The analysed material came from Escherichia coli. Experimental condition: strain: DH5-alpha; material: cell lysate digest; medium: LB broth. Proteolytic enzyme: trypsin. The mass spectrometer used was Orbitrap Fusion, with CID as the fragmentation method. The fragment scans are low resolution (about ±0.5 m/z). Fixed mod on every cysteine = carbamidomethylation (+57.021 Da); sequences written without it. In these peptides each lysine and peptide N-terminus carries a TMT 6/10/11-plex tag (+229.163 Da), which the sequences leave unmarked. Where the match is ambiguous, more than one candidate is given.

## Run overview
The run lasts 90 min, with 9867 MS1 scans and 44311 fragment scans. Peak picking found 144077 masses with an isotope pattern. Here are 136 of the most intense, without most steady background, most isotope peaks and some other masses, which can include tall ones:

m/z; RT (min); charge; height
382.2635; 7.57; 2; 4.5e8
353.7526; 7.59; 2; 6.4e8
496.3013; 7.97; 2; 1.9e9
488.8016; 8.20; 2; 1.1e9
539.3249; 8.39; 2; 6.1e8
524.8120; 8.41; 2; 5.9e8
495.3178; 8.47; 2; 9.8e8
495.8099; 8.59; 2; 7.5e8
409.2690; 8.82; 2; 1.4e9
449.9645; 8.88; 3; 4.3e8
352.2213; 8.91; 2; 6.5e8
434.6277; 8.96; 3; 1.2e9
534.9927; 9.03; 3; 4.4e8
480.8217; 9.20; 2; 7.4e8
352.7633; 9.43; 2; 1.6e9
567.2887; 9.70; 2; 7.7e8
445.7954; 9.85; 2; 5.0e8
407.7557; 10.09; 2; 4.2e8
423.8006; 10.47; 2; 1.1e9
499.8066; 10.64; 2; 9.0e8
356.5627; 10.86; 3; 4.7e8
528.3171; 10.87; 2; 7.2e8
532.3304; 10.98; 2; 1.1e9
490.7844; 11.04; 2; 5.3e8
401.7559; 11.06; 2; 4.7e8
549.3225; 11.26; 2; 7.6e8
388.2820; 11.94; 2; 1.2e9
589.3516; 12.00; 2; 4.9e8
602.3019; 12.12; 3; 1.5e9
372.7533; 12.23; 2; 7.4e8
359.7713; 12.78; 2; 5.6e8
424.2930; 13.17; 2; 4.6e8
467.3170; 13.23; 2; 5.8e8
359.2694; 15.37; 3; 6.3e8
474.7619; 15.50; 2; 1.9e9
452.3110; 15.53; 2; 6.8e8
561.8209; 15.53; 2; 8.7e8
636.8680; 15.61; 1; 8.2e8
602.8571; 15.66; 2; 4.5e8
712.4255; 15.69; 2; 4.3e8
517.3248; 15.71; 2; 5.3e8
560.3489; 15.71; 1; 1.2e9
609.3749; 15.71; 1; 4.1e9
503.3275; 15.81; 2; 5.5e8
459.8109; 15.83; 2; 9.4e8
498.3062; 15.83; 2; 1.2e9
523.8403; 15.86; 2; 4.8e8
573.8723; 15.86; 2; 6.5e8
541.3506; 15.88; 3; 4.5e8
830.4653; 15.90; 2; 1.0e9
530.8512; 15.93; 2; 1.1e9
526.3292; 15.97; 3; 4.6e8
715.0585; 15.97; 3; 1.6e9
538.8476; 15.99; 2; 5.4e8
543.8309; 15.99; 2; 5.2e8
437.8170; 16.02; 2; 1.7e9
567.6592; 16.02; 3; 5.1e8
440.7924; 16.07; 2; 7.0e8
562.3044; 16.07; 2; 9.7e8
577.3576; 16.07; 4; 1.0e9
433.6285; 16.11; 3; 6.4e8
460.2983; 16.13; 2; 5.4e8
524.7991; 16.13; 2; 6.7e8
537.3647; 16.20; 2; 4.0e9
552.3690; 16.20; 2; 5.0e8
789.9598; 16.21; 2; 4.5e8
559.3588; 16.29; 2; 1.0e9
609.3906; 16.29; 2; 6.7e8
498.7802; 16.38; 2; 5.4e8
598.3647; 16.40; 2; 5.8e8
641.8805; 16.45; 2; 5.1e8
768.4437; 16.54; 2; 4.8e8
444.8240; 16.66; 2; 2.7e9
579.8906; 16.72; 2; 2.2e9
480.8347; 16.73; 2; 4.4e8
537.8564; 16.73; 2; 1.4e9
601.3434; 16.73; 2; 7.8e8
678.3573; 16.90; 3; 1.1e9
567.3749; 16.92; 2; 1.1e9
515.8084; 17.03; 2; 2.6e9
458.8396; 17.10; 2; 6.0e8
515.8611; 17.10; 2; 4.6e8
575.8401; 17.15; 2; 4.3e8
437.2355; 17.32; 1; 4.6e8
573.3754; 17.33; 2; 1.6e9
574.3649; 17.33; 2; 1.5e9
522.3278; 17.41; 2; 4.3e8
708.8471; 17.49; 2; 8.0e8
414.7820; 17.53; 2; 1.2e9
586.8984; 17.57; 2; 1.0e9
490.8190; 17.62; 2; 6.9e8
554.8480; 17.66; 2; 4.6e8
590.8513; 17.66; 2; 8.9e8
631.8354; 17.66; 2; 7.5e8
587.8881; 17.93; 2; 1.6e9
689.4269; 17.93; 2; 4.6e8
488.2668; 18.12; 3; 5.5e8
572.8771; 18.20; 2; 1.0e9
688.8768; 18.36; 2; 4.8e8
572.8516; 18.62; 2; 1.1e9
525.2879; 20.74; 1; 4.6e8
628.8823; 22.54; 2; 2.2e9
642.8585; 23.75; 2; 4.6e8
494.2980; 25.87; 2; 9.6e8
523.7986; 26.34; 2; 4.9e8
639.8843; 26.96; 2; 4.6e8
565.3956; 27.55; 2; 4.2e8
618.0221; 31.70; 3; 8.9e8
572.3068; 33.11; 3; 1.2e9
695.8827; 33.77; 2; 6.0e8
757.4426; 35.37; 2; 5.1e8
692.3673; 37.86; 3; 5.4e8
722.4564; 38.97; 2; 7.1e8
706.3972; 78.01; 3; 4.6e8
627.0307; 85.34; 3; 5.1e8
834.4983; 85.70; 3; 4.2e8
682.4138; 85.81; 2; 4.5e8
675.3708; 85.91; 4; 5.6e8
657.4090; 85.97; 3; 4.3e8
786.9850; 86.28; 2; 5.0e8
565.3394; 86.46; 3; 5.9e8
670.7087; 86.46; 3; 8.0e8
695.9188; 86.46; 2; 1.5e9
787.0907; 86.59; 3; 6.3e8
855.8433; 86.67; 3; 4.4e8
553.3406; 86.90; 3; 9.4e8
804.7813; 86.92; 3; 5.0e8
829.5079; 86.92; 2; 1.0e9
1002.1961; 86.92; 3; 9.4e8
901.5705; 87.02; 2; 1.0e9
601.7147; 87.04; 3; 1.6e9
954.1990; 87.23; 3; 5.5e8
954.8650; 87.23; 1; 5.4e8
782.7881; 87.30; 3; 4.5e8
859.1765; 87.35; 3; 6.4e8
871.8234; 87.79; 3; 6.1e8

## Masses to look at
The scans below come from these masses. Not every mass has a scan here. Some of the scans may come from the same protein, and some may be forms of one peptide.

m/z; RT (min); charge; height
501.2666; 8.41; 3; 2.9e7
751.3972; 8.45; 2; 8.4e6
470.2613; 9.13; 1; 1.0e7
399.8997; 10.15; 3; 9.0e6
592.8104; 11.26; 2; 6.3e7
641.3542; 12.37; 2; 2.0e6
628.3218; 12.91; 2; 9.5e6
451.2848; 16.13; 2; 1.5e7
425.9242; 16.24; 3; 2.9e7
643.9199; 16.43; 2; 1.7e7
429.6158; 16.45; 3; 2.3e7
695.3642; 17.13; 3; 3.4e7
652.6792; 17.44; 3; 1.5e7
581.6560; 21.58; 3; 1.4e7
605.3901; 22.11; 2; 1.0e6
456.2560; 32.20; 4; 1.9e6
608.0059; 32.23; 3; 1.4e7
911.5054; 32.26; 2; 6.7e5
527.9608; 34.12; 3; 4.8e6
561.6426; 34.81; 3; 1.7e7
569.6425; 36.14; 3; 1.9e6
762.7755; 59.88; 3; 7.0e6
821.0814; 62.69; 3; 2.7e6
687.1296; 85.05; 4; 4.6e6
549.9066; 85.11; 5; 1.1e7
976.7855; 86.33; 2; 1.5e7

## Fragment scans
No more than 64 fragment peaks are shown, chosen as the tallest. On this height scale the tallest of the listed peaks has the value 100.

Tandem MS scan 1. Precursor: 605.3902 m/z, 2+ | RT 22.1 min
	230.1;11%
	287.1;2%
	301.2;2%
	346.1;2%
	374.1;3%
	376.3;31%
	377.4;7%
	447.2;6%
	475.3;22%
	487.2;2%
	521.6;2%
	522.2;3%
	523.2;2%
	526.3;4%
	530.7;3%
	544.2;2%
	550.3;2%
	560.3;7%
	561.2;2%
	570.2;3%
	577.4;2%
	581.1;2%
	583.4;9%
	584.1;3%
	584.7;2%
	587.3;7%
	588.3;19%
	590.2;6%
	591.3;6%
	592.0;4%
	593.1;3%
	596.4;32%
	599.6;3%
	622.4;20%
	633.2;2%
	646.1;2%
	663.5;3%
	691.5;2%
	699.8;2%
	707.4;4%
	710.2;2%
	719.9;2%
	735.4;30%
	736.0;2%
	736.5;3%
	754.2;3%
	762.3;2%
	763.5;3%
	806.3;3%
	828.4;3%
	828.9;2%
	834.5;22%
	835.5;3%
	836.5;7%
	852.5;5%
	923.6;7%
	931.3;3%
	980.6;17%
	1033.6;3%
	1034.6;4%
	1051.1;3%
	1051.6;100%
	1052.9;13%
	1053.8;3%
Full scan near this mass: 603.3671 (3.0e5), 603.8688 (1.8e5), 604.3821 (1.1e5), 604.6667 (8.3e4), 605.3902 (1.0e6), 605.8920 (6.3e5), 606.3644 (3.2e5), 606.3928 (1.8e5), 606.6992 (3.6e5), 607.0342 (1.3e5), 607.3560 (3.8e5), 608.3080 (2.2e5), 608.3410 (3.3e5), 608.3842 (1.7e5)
Identified fragments:
376.3 y1 +K
622.4 y3 +FV
836.5 y5 +TI
923.6 y6 +S
287.1 b1 +G
588.3 b4 +STI
834.5 b6 +FV
570.2 b4-18
346.1 a2
447.2 a3
560.3 a4
707.4 a5
475.3 y2 or b3
735.4 y4 or b5
596.4 precursor-18^2+
377.4 y1 isotope
835.5 b6 isotope
Rank 1: GSTIFVK
Est. probability: 0.98
Alternative assignments: none in contention
Source protein: Alpha-galactosidase (melA, P06720)

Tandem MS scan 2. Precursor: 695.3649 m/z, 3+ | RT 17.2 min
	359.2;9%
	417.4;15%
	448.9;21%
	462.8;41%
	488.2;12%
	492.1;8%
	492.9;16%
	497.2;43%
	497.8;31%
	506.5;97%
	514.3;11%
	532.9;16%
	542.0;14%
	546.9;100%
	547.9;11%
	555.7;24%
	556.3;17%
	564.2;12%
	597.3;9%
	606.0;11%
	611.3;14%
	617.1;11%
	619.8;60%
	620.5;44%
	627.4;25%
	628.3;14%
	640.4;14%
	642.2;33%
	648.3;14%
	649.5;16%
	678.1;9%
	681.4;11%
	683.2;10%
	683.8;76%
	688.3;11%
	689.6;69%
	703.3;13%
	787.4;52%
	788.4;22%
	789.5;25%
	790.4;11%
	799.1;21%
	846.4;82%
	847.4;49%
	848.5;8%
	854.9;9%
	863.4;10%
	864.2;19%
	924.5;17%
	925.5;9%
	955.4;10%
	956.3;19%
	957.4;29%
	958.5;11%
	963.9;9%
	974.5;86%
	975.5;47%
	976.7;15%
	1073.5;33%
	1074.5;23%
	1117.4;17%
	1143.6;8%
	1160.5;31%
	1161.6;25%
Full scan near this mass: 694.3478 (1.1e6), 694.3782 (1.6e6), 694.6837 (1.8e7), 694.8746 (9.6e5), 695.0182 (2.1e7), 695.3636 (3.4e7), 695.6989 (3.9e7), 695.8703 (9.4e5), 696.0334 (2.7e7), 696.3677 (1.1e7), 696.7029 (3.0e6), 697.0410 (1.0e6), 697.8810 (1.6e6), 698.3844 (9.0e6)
Identified fragments:
359.2 y3 +LAR
488.2 y4 +E
617.1 y5 +E
688.3 y6 +A
789.5 y7 +T
846.4 y8 +G
974.5 y9 +Q
1073.5 y10 +V
1160.5 y11 +S
649.5 y12^2+ +H
864.2 y16^2+
514.3 b3 +QVG
627.4 b4 +L
787.4 b5 +C
924.5 b6 +H
462.8 b6^2+
506.5 b7^2+ +S
555.7 b8^2+ +V
619.8 b9^2+ +Q
648.3 b10^2+ +G
799.1 b13^2+ +TAE
863.4 b14^2+ +E
955.4 b16^2+ +LA
1143.6 y11-17
546.9 b8-18^2+
689.6 precursor-18^3+
628.3 b4 isotope
788.4 b5 isotope
790.4 y7 isotope
847.4 y8 isotope
925.5 b6 isotope
975.5 y9 isotope
1074.5 y10 isotope
1161.6 y11 isotope
Rank 1: QVGLCHSVQGTAEELAR
Est. probability: 0.99
Alternative assignments: none in contention
Source protein: Alpha-galactosidase (melA, P06720)

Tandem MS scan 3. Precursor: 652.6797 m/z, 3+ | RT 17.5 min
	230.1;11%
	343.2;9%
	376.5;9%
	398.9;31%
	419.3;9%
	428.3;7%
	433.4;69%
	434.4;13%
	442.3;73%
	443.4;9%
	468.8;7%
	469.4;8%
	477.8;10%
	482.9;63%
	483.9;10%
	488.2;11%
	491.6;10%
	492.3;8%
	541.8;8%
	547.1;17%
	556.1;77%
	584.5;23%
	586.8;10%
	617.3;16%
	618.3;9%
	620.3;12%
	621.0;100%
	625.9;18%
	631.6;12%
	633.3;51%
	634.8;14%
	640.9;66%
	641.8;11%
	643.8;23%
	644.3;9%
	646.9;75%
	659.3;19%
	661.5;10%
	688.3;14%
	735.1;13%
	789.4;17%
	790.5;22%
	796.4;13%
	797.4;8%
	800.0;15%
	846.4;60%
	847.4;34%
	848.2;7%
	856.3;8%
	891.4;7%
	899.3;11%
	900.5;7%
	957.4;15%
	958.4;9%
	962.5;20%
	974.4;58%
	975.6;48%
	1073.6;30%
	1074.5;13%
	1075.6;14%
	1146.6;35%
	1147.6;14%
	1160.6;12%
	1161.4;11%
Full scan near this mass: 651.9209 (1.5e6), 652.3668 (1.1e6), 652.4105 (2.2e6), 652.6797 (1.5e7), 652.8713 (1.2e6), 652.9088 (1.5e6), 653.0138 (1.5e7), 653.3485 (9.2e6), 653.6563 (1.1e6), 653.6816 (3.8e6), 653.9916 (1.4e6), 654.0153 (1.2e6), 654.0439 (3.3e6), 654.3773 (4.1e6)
Against scan 2, this peptide measures about 128.06 Da lighter. Recurring here: that scan's y4, y5, y6, y7, y8, y9, y10 and y11. Moved by the same mass, divided by the ion's charge: scan 2's b5 to 659.3 (b4 here), b6 to 796.4 (b5 here), b6^2+ to 398.9 (b5^2+ here), b7^2+ to 442.3 (b6^2+ here), b9^2+ to 556.1 (b8^2+ here).
Identified fragments:
488.2 y4
617.3 y5 +E
688.3 y6 +A
789.4 y7 +T
846.4 y8 +G
974.4 y9 +Q
1073.6 y10 +V
1160.6 y11 +S
433.4 y12^3+ +H
659.3 b4
796.4 b5 +H
398.9 b5^2+
442.3 b6^2+ +S
556.1 b8^2+ +VQ
584.5 b9^2+ +G
634.8 b10^2+ +T
735.1 b12^2+ +AE
856.3 b14^2+ +EL
891.4 b15^2+ +A
957.4 y9-17
625.9 b10-18^2+
661.5 b11-18^2+
790.5 b13-18^2+
646.9 precursor-18^3+
797.4 b5 isotope
847.4 y8 isotope
958.4 y9-17 isotope
1074.5 y10 isotope
Rank 1: VGLCHSVQGTAEELAR
Est. probability: 0.99
Alternative assignments: none in contention
Source protein: Alpha-galactosidase (melA, P06720)

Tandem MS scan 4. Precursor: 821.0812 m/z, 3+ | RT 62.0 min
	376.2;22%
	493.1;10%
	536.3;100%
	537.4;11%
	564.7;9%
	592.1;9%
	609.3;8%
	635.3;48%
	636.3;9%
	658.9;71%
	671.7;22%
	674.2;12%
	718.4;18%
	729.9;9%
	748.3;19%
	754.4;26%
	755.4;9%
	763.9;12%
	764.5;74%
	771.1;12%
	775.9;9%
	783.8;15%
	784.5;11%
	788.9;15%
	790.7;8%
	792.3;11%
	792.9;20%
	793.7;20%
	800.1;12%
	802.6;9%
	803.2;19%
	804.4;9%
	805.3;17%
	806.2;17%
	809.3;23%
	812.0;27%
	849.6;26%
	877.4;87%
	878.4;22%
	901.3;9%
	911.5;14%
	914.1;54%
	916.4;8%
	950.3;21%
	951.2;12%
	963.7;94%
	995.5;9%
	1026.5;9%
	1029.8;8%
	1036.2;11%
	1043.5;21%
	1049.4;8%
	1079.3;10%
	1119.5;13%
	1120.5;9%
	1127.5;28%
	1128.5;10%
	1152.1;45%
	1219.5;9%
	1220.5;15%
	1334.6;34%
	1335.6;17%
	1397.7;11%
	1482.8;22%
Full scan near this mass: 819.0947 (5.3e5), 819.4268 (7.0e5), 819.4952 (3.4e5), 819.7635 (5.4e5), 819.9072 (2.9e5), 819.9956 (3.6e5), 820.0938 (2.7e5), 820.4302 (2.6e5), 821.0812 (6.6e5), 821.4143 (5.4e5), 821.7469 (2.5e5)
Identified fragments:
376.2 y1 +K
536.3 y2 +C
635.3 y3 +V
764.5 y4 +E
911.5 y5 +F
1026.5 y6 +D
1127.5 y7 +T
792.9 y11^2+
748.3 b5
877.4 b6 +E
1334.6 b10
718.4 b11^2+ +T
775.9 b12^2+ +D
849.6 b13^2+ +F
914.1 b14^2+ +E
963.7 b15^2+ +V
609.3 b9-18^2+
658.9 b10-18^2+
1043.5 b16^2+ or y16-18^2+
537.4 y2 isotope
636.3 y3 isotope
878.4 b6 isotope
1128.5 y7 isotope
1335.6 b10 isotope
Rank 1: QIGGYEPCTVTDFEVCK
Est. probability: 0.99
Alternative assignments: none in contention
Source protein: Alpha-galactosidase (melA, P06720)

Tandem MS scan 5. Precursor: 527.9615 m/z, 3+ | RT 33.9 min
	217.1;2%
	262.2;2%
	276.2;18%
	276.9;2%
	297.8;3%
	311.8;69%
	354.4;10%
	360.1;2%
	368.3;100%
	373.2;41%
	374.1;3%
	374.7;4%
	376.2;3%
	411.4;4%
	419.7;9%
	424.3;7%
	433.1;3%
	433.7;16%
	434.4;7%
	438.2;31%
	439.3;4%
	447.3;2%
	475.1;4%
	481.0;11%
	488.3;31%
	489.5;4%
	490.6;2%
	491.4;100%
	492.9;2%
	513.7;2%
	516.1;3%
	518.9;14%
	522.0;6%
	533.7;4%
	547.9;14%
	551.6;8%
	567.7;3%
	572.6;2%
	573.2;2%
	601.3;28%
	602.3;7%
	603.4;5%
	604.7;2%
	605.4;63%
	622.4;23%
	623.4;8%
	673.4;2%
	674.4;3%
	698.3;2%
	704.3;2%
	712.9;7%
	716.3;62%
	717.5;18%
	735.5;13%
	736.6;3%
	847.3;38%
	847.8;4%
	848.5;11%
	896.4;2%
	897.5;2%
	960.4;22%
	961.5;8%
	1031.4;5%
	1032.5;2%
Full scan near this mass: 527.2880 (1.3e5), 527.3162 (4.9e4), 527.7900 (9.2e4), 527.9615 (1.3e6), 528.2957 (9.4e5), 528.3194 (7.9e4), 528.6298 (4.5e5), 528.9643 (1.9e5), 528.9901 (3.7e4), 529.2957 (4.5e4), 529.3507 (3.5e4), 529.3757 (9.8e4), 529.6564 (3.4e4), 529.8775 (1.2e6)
Identified fragments:
276.2 y2 +TR
373.2 y3 +P
488.3 y4 +D
601.3 y5 +I
716.3 y6 +D
847.3 y7 +M
424.3 y7^2+
960.4 y8 +L
481.0 y8^2+
1031.4 y9 +A
438.2 b2 +AH
622.4 b4 +IA
311.8 b4^2+
735.5 b5 +L
368.3 b5^2+
433.7 b6^2+ +M
491.4 b7^2+ +D
547.9 b8^2+ +I
605.4 b9^2+ +D
374.1 y3 isotope
439.3 b2 isotope
602.3 y5 isotope
623.4 b4 isotope
736.6 b5 isotope
961.5 y8 isotope
1032.5 y9 isotope
Rank 1: AHIALMDIDPTR
Est. probability: 0.99
Alternative assignments: none in contention
Source protein: Alpha-galactosidase (melA, P06720)

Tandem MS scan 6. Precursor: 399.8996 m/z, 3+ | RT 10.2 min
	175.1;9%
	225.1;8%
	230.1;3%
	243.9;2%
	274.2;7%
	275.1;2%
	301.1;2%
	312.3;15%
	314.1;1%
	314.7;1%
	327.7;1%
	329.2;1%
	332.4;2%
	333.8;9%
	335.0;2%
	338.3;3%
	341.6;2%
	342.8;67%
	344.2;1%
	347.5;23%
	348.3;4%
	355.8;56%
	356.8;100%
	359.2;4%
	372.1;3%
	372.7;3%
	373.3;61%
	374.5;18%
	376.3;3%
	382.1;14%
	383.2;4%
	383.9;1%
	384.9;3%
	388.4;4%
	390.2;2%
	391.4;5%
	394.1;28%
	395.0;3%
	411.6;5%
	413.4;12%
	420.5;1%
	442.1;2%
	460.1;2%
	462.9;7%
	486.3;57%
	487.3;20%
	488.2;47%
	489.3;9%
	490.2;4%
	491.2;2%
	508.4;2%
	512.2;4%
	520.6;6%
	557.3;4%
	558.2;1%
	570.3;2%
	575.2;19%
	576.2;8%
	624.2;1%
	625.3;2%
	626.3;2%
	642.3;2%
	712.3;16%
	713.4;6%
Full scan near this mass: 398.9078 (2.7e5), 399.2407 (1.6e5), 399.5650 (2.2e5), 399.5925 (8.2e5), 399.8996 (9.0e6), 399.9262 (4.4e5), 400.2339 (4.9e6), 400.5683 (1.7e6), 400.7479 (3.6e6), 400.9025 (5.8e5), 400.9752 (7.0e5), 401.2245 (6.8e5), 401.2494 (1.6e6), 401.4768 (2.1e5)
Identified fragments:
175.1 y1 +R
274.2 y2 +V
373.3 y3 +V
486.3 y4 +I
312.3 y5^2+ +H
355.8 y6^2+ +S
359.2 b1 +E
488.2 b2 +E
575.2 b3 +S
712.3 b4 +H
356.8 b4^2+
413.4 b5^2+ +I
462.9 b6^2+ +V
512.2 b7^2+ +V
557.3 b3-18
394.1 precursor-18^3+
487.3 y4 isotope
489.3 b2 isotope
558.2 b3-18 isotope
576.2 b3 isotope
713.4 b4 isotope
Rank 1: EESHIVVR
Est. probability: 0.99
Alternative assignments: none in contention
Source protein: Alpha-galactosidase (melA, P06720)

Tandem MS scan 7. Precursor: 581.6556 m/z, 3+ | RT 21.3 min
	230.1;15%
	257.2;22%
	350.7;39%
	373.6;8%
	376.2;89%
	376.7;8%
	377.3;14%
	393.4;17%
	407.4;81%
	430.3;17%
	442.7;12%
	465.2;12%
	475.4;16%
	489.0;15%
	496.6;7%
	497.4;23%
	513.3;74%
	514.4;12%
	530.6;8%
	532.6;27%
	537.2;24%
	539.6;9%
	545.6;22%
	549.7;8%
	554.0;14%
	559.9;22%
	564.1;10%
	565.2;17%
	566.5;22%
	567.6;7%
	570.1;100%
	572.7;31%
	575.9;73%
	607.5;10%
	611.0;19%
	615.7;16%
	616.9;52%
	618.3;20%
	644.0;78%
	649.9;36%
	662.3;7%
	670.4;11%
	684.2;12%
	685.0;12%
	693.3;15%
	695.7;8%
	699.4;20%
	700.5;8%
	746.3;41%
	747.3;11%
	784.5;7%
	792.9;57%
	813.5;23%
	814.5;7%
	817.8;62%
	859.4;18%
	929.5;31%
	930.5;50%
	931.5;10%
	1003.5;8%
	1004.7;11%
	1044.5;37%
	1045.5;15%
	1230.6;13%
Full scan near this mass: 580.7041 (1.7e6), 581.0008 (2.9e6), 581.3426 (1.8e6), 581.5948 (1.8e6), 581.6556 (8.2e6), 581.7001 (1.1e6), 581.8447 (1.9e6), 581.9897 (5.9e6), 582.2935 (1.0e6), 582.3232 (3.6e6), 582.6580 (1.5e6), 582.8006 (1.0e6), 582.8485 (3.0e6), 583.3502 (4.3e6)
Identified fragments:
376.2 y1 +K
513.3 y2 +H
257.2 y2^2+
699.4 y3 +W
350.7 y3^2+
813.5 y4 +N
407.4 y4^2+
442.7 y5^2+ +A
618.3 b3 +CVE
746.3 b4 +Q
373.6 b4^2+
859.4 b5 +L
430.3 b5^2+
930.5 b6 +A
1044.5 b7 +N
1230.6 b8 +W
615.7 b8^2+
684.2 b9^2+ +H
575.9 precursor-18^3+
514.4 y2 isotope
700.5 y3 isotope
747.3 b4 isotope
814.5 y4 isotope
931.5 b6 isotope
1045.5 b7 isotope
Rank 1: CVEQLANWHK
Est. probability: 0.99
Alternative assignments: none in contention
Source protein: Alpha-galactosidase (melA, P06720)

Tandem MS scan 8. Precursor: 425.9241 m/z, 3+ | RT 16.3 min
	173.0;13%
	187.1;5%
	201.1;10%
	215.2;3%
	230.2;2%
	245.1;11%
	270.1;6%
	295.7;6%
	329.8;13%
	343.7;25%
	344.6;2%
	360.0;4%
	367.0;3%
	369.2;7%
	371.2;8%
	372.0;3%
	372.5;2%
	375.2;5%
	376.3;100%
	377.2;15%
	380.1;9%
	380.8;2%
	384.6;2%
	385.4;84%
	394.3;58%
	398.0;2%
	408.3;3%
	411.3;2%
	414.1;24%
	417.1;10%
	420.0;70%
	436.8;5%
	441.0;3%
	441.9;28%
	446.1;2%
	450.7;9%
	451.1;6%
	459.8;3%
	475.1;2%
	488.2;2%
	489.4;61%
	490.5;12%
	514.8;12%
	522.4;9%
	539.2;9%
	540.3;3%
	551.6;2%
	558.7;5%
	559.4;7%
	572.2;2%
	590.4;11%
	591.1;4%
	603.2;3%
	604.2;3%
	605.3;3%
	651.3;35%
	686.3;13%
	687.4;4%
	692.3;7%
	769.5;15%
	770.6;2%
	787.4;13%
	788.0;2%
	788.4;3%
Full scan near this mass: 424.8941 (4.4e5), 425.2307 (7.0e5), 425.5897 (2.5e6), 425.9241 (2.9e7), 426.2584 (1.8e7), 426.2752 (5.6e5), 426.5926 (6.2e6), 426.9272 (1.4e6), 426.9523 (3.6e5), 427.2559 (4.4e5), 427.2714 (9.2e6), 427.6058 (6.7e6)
Identified fragments:
376.3 y1 +K
489.4 y2 +I
245.1 y2^2+
590.4 y3 +T
295.7 y3^2+
369.2 y4^2+ +F
539.2 b3 +HGD
270.1 b3^2+
686.3 b4 +F
343.7 b4^2+
787.4 b5 +T
394.3 b5^2+
450.7 b6^2+ +I
385.4 b5-18^2+
441.9 b6-18^2+
420.0 precursor-18^3+
377.2 y1 isotope
490.5 y2 isotope
540.3 b3 isotope
687.4 b4 isotope
Rank 1: HGDFTIK
Est. probability: 0.98
Alternative assignments: none in contention
Source protein: Macrodomain Ori protein (maoP, P0ADN4)

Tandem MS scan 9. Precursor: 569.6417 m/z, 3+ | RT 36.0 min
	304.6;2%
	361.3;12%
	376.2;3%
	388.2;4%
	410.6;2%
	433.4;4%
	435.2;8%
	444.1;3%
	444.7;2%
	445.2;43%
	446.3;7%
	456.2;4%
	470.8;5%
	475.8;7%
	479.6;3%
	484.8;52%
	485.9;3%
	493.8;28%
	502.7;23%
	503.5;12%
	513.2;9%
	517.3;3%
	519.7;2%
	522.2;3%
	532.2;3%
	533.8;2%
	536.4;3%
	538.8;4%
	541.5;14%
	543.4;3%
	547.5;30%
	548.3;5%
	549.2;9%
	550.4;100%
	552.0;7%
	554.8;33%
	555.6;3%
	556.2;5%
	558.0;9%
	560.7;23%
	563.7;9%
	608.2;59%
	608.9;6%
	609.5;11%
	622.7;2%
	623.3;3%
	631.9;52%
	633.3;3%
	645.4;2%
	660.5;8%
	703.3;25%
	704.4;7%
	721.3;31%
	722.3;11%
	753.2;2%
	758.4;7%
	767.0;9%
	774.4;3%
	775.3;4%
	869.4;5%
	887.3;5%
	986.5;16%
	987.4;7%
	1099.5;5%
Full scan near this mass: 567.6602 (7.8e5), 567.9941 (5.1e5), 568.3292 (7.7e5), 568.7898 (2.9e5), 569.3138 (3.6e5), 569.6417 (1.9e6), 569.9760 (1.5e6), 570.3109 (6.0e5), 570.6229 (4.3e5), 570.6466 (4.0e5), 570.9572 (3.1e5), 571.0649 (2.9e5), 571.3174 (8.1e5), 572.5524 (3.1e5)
Identified fragments:
445.2 y4
608.2 y5 +Y
304.6 y5^2+
721.3 y6 +I
361.3 y6^2+
410.6 y7^2+ +V
502.7 y9^2+ +PS
517.3 b2 +WT
703.3 b4 +GE
887.3 b6 +PS
1099.5 b8 +VI
550.4 b8^2+
631.9 b9^2+ +Y
660.5 b10^2+ +G
767.0 b12^2+ +NV
869.4 b6-18
484.8 b7-18^2+
541.5 b8-18^2+
493.8 b7^2+ or y9-18^2+
986.5 b7 or y9-18
563.7 precursor-18^3+
446.3 y4 isotope
704.4 b4 isotope
722.3 y6 isotope
Rank 1: WTGEPSVIYGNVR
Est. probability: 0.99
Alternative assignments: none in contention
Source protein: Alpha-galactosidase (melA, P06720)

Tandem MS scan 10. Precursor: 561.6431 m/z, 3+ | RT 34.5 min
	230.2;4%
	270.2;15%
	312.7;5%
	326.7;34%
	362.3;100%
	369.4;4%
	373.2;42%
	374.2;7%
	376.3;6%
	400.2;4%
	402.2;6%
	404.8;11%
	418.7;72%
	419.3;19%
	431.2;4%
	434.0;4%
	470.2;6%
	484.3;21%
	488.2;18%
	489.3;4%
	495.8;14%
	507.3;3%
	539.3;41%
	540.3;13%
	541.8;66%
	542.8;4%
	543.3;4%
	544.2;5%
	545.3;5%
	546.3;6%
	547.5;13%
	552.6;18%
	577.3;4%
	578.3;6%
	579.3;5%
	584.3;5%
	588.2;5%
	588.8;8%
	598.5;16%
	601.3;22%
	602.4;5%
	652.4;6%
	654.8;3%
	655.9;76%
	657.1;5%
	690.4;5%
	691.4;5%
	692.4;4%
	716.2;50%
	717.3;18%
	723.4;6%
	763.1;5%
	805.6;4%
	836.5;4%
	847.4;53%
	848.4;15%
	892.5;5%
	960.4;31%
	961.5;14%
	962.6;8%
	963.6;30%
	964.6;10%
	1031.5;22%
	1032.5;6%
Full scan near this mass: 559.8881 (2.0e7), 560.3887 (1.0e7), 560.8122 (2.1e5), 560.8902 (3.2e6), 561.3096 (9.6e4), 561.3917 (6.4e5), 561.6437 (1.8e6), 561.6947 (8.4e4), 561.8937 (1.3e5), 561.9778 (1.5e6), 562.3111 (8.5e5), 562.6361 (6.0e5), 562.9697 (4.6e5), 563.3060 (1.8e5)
Compared with scan 5, the neutral mass is about 101.04 Da heavier. The peaks in common include scan 5's y3, y4, y5, y6, y7, y8 and y9. Shifted by that mass, divided by the ion's charge: scan 5's b2 to 539.3 (b3 here), b4 to 723.4 (b5 here), b4^2+ to 362.3 (b5^2+ here), b5 to 836.5 (b6 here), b5^2+ to 418.7 (b6^2+ here).
Identified fragments:
373.2 y3 +PTR
488.2 y4 +D
601.3 y5 +I
716.2 y6 +D
847.4 y7 +M
960.4 y8 +L
1031.5 y9 +A
402.2 b2 +TA
539.3 b3 +H
270.2 b3^2+
652.4 b4 +I
326.7 b4^2+
723.4 b5 +A
362.3 b5^2+
836.5 b6 +L
418.7 b6^2+
484.3 b7^2+ +M
541.8 b8^2+ +D
598.5 b9^2+ +I
655.9 b10^2+ +D
470.2 y4-18
584.3 y5-17
489.3 y4 isotope
540.3 b3 isotope
602.4 y5 isotope
717.3 y6 isotope
848.4 y7 isotope
961.5 y8 isotope
1032.5 y9 isotope
Rank 1: TAHIALMDIDPTR
Est. probability: 0.99
Alternative assignments: none in contention
Source protein: Alpha-galactosidase (melA, P06720)

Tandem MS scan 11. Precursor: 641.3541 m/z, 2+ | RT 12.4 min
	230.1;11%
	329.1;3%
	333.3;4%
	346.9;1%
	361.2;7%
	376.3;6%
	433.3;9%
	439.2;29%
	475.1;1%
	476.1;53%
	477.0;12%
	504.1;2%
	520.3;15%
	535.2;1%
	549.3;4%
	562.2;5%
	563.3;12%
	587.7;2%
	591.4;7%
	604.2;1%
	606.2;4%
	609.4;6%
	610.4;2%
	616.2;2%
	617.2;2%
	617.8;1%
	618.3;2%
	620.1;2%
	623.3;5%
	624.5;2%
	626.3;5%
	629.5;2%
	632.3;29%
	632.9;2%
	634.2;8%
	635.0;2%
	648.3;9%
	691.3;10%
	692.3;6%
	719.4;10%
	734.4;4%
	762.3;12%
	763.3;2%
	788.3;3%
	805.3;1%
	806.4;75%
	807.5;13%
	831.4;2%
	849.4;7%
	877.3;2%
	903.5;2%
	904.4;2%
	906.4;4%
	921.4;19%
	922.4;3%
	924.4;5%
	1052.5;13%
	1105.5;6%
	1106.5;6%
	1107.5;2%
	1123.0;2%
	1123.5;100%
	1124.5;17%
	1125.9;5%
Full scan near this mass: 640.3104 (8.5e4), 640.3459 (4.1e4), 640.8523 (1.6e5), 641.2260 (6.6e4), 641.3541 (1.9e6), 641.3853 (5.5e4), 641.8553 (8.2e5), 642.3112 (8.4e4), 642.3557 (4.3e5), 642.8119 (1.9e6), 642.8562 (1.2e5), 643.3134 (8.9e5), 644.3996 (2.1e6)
Identified fragments:
376.3 y1 +K
433.3 y2 +G
520.3 y3 +S
591.4 y4 +A
648.3 y5 +G
719.4 y6 +A
806.4 y7 +S
921.4 y8 +D
361.2 b1 +M
476.1 b2 +D
563.3 b3 +S
634.2 b4 +A
691.3 b5 +G
762.3 b6 +A
849.4 b7 +S
906.4 b8 +G
788.3 y7-18
903.5 y8-18
616.2 b4-18
831.4 b7-18
333.3 a1
535.2 a3
606.2 a4
734.4 a6
632.3 precursor-18^2+
477.0 b2 isotope
635.0 b4 isotope
692.3 b5 isotope
763.3 b6 isotope
807.5 y7 isotope
922.4 y8 isotope
Rank 1: MDSAGASGK
Est. probability: 0.99
Alternative assignments: none in contention
Source protein: Alpha-galactosidase (melA, P06720)

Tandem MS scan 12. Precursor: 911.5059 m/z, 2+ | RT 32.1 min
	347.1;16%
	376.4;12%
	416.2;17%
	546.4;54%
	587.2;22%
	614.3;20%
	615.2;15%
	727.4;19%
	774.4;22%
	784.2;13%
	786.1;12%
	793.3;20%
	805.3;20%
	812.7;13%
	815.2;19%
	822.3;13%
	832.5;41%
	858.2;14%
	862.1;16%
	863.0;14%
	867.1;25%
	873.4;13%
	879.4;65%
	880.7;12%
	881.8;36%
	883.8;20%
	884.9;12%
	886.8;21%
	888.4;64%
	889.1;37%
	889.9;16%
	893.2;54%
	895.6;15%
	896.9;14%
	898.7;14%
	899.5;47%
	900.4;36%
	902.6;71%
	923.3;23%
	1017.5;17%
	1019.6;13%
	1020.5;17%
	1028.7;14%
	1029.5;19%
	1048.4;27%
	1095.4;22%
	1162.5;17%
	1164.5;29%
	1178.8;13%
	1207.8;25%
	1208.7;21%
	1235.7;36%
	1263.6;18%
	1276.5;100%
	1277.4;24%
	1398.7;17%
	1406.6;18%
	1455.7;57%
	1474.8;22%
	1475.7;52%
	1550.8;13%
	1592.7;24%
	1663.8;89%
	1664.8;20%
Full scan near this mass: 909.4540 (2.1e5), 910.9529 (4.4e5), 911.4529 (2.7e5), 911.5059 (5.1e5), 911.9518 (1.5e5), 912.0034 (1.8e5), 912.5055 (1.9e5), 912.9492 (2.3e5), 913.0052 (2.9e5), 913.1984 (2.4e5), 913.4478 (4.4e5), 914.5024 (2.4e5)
Identified fragments:
546.4 y3 +LGK
774.4 y5 +LD
1017.5 y7 +NE
1164.5 y8 +F
1235.7 y9 +A
1398.7 y10 +Y
1455.7 y11 +G
587.2 b3 +HGY
805.3 b5 +AF
1048.4 b7 +NE
1276.5 b9 +LD
416.2 y2-17
1020.5 a7
902.6 precursor-18^2+
1277.4 b9 isotope
Rank 1: HGYAFNELDLGK
Est. probability: 0.99
Alternative assignments: none in contention
Source protein: Macrodomain Ori protein (maoP, P0ADN4)

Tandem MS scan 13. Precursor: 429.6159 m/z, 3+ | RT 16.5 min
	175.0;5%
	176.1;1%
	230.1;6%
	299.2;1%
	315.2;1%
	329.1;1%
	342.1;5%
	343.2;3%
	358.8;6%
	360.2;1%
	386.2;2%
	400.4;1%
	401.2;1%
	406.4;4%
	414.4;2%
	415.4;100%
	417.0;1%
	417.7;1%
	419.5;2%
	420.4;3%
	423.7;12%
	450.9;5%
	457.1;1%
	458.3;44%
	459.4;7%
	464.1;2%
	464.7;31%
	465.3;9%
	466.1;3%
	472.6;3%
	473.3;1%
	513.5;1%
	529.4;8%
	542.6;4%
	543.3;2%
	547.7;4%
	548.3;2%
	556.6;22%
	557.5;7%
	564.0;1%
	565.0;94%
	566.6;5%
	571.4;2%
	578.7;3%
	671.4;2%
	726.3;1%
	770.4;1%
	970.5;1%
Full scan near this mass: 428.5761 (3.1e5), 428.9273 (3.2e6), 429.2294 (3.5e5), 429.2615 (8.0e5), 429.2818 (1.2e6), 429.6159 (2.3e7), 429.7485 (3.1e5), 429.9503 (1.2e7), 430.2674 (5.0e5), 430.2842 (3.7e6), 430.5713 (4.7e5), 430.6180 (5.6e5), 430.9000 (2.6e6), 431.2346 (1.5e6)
Identified fragments:
175.0 y1 +R
358.8 y4^2+ +KPS
415.4 y5^2+ +I
472.6 y6^2+ +D
458.3 b2 +ID
464.7 b4^2+ +IK
556.6 b6^2+ +PS
342.1 y3-17
406.4 y5-18^2+
543.3 a3
423.7 precursor-18^3+
459.4 b2 isotope
Rank 1: IDIKPSR
Est. probability: 0.98
Alternative assignments: none in contention
Source protein: Alpha-galactosidase (melA, P06720)

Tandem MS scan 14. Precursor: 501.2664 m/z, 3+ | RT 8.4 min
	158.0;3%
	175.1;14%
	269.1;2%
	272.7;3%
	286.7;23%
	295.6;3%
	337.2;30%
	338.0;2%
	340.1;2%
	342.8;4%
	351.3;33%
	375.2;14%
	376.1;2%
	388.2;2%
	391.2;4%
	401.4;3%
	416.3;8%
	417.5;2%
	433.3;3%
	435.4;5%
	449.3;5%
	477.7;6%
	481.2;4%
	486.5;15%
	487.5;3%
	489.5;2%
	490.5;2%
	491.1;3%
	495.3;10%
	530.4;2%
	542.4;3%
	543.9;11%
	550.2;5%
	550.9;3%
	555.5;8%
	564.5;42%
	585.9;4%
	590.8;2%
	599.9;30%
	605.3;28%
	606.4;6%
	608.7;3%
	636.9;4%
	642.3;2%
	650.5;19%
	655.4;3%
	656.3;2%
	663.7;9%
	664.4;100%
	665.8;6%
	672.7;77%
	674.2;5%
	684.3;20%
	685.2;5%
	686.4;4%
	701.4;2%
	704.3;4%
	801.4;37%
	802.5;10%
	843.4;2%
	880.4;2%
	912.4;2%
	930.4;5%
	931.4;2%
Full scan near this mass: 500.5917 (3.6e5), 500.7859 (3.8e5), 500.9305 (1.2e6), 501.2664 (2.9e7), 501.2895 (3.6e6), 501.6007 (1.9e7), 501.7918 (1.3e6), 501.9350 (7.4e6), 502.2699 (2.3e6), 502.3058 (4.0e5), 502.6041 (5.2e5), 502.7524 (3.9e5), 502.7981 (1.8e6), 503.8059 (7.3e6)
Identified fragments:
175.1 y1 +R
375.2 y3 +AE
605.3 y5 +TE
704.3 y6 +V
801.4 y7 +P
401.4 y7^2+
930.4 y8 +E
543.9 y9^2+ +R
416.3 b2 +GE
286.7 b3^2+ +R
701.4 b4 +E
351.3 b4^2+
449.3 b6^2+ +PV
564.5 b8^2+ +TE
599.9 b9^2+ +A
664.4 b10^2+ +E
684.3 b4-17
555.5 b8-18^2+
590.8 b9-18^2+
655.4 b10-18^2+
495.3 precursor-18^3+
376.1 y3 isotope
606.4 y5 isotope
685.2 b4-17 isotope
802.5 y7 isotope
931.4 y8 isotope
Rank 1: GEREPVTEAER
Est. probability: 0.99
Alternative assignments: none in contention
Source protein: Macrodomain Ori protein (maoP, P0ADN4)

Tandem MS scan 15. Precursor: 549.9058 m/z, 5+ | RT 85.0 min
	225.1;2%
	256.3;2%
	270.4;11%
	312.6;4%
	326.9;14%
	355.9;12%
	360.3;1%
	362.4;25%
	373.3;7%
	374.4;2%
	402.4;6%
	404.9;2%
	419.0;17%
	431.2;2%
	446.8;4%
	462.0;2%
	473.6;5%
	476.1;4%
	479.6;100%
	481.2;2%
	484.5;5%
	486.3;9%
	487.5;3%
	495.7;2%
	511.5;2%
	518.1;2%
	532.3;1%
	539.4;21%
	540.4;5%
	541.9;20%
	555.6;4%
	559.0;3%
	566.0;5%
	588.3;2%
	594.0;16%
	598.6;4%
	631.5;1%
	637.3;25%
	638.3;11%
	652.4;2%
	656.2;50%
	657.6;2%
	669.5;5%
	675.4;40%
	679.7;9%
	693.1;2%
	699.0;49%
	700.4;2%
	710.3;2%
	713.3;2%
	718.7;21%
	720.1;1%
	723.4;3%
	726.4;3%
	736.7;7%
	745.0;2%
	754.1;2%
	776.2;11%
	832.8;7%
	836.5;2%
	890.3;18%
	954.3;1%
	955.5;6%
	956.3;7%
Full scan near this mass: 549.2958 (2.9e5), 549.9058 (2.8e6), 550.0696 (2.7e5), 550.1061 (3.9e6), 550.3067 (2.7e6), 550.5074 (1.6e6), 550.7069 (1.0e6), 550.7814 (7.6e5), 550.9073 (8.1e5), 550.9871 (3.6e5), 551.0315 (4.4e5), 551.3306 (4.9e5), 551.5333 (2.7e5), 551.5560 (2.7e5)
Compared with scan 10, this peptide measures about 1062.59 Da heavier. Recurring here: scan 10's b4, b4^2+, b5, b5^2+, b6^2+, b7^2+, b9^2+ and b10^2+.
Identified fragments:
373.3 y3 +VVR
486.3 y4 +I
355.9 y6^2+ +SH
718.7 y12^2+
479.6 y12^3+
776.2 y13^2+ +D
890.3 y15^2+ +DI
594.0 y15^3+
955.5 y16^2+ +M
637.3 y16^3+
675.4 y17^3+ +L
699.0 y18^3+ +A
402.4 b2 +TA
539.4 b3 +H
270.4 b3^2+
652.4 b4 +I
326.9 b4^2+
723.4 b5 +A
362.4 b5^2+
419.0 b6^2+ +L
484.5 b7^2+ +M
598.6 b9^2+ +DI
656.2 b10^2+ +D
679.7 b16^3+
256.3 y2-18
487.5 y4 isotope
540.4 b3 isotope
Rank 1: TAHIALMDIDPTRLEESHIVVR
Est. probability: 0.99
Alternative assignments: none in contention
Source protein: Alpha-galactosidase (melA, P06720)

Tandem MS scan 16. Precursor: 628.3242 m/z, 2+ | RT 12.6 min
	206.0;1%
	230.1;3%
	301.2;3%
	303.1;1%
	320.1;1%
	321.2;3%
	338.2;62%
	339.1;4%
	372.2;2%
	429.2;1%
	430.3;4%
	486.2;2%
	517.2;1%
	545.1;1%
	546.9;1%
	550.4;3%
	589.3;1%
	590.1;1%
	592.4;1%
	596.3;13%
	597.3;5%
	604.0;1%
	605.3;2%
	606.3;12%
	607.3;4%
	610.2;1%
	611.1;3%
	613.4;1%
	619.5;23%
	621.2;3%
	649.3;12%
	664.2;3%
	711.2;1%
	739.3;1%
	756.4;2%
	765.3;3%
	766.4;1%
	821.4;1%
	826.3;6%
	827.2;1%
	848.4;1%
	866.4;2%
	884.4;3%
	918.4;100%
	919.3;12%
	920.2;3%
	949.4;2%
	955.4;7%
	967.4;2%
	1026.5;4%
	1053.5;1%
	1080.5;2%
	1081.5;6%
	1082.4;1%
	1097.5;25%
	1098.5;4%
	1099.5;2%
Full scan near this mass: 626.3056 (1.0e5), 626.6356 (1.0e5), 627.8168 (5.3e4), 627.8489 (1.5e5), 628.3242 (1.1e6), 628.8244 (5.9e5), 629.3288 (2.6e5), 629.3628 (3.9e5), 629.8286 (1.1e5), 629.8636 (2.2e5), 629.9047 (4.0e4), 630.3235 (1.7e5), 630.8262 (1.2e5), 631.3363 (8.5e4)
Identified fragments:
826.3 y7
955.4 y8 +E
301.2 b1 +A
430.3 b2 +E
664.2 b4 +SF
765.3 b5 +T
866.4 b6 +T
1081.5 b8 +TN
372.2 y3-18
619.5 precursor-18^2+
766.4 b5 isotope
827.2 y7 isotope
1082.4 b8 isotope
Rank 1: AESFTTTNR
Est. probability: 0.90
Alternative assignments: none in contention
Source protein: Macrodomain Ori protein (maoP, P0ADN4)

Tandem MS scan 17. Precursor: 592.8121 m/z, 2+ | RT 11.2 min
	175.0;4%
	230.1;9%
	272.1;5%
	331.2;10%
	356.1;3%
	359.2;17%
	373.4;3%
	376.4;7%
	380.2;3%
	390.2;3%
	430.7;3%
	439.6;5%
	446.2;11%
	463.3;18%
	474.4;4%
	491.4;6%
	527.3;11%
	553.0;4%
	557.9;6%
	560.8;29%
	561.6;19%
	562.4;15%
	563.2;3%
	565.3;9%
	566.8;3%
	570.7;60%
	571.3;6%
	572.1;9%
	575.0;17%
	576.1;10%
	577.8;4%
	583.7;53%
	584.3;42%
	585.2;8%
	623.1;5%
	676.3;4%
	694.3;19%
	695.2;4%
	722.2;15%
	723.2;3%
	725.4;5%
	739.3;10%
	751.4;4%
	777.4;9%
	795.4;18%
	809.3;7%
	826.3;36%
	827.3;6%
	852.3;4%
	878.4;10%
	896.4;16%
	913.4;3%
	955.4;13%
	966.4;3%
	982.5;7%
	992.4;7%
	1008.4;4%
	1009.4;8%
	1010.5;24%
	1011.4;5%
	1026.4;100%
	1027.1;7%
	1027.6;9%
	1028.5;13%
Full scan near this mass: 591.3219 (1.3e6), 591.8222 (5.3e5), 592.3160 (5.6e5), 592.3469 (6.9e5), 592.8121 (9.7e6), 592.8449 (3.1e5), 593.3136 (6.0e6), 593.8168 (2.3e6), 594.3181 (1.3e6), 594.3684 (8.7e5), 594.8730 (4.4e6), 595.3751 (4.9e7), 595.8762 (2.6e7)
Against scan 16, the neutral mass is about 71.02 Da lighter. Shared peaks include that scan's y7. Moved by the same mass: that scan's b2 to 359.2 (b1 here), b5 to 694.3 (b4 here), b6 to 795.4 (b5 here), b8 to 1010.5 (b7 here).
Identified fragments:
175.0 y1 +R
390.2 y3 +TN
491.4 y4 +T
739.3 y6 +FT
826.3 y7 +S
359.2 b1 +E
446.2 b2 +S
694.3 b4 +FT
795.4 b5 +T
896.4 b6 +T
1010.5 b7 +N
272.1 y2-17
722.2 y6-17
809.3 y7-17
676.3 b4-18
777.4 b5-18
878.4 b6-18
992.4 b7-18
331.2 a1
565.3 a3
982.5 a7
583.7 precursor-18^2+
695.2 b4 isotope
723.2 y6-17 isotope
827.3 y7 isotope
1011.4 b7 isotope
Rank 1: ESFTTTNR
Est. probability: 0.99
Alternative assignments: none in contention
Source protein: Macrodomain Ori protein (maoP, P0ADN4)

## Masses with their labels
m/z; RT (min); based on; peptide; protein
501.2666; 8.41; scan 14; GEREPVTEAER; maoP
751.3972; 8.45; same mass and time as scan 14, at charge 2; GEREPVTEAER; maoP
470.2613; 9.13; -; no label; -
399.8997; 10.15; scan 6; EESHIVVR; melA
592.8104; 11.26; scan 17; ESFTTTNR; maoP
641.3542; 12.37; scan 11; MDSAGASGK; melA
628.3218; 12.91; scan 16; AESFTTTNR; maoP
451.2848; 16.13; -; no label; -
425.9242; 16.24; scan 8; HGDFTIK; maoP
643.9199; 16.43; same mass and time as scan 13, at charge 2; IDIKPSR; melA
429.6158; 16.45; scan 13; IDIKPSR; melA
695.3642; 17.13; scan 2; QVGLCHSVQGTAEELAR; melA
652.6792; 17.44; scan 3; VGLCHSVQGTAEELAR; melA
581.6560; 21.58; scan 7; CVEQLANWHK; melA
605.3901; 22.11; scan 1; GSTIFVK; melA
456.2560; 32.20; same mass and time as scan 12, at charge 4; HGYAFNELDLGK; maoP
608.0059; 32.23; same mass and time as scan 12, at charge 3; HGYAFNELDLGK; maoP
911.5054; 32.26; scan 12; HGYAFNELDLGK; maoP
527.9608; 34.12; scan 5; AHIALMDIDPTR; melA
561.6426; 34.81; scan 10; TAHIALMDIDPTR; melA
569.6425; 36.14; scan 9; WTGEPSVIYGNVR; melA
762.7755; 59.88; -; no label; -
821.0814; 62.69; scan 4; QIGGYEPCTVTDFEVCK; melA
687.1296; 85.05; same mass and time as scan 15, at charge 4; TAHIALMDIDPTRLEESHIVVR; melA
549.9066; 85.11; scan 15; TAHIALMDIDPTRLEESHIVVR; melA
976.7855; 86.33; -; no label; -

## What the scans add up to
- Scans 1, 2, 3, 4, 5, 6, 7, 9, 10, 11, 13 and 15: 12 peptides of Alpha-galactosidase (melA, P06720). These scans cover residues 13-19, 33-54, 57-65, 87-103, 169-185, 299-308, 319-325 and 336-348 of its 451 residues.
- Scans 8, 12, 14, 16 and 17: 5 peptides of Macrodomain Ori protein (maoP, P0ADN4). These scans cover residues 2-10, 24-30, 38-49 and 66-76 of its 112 residues.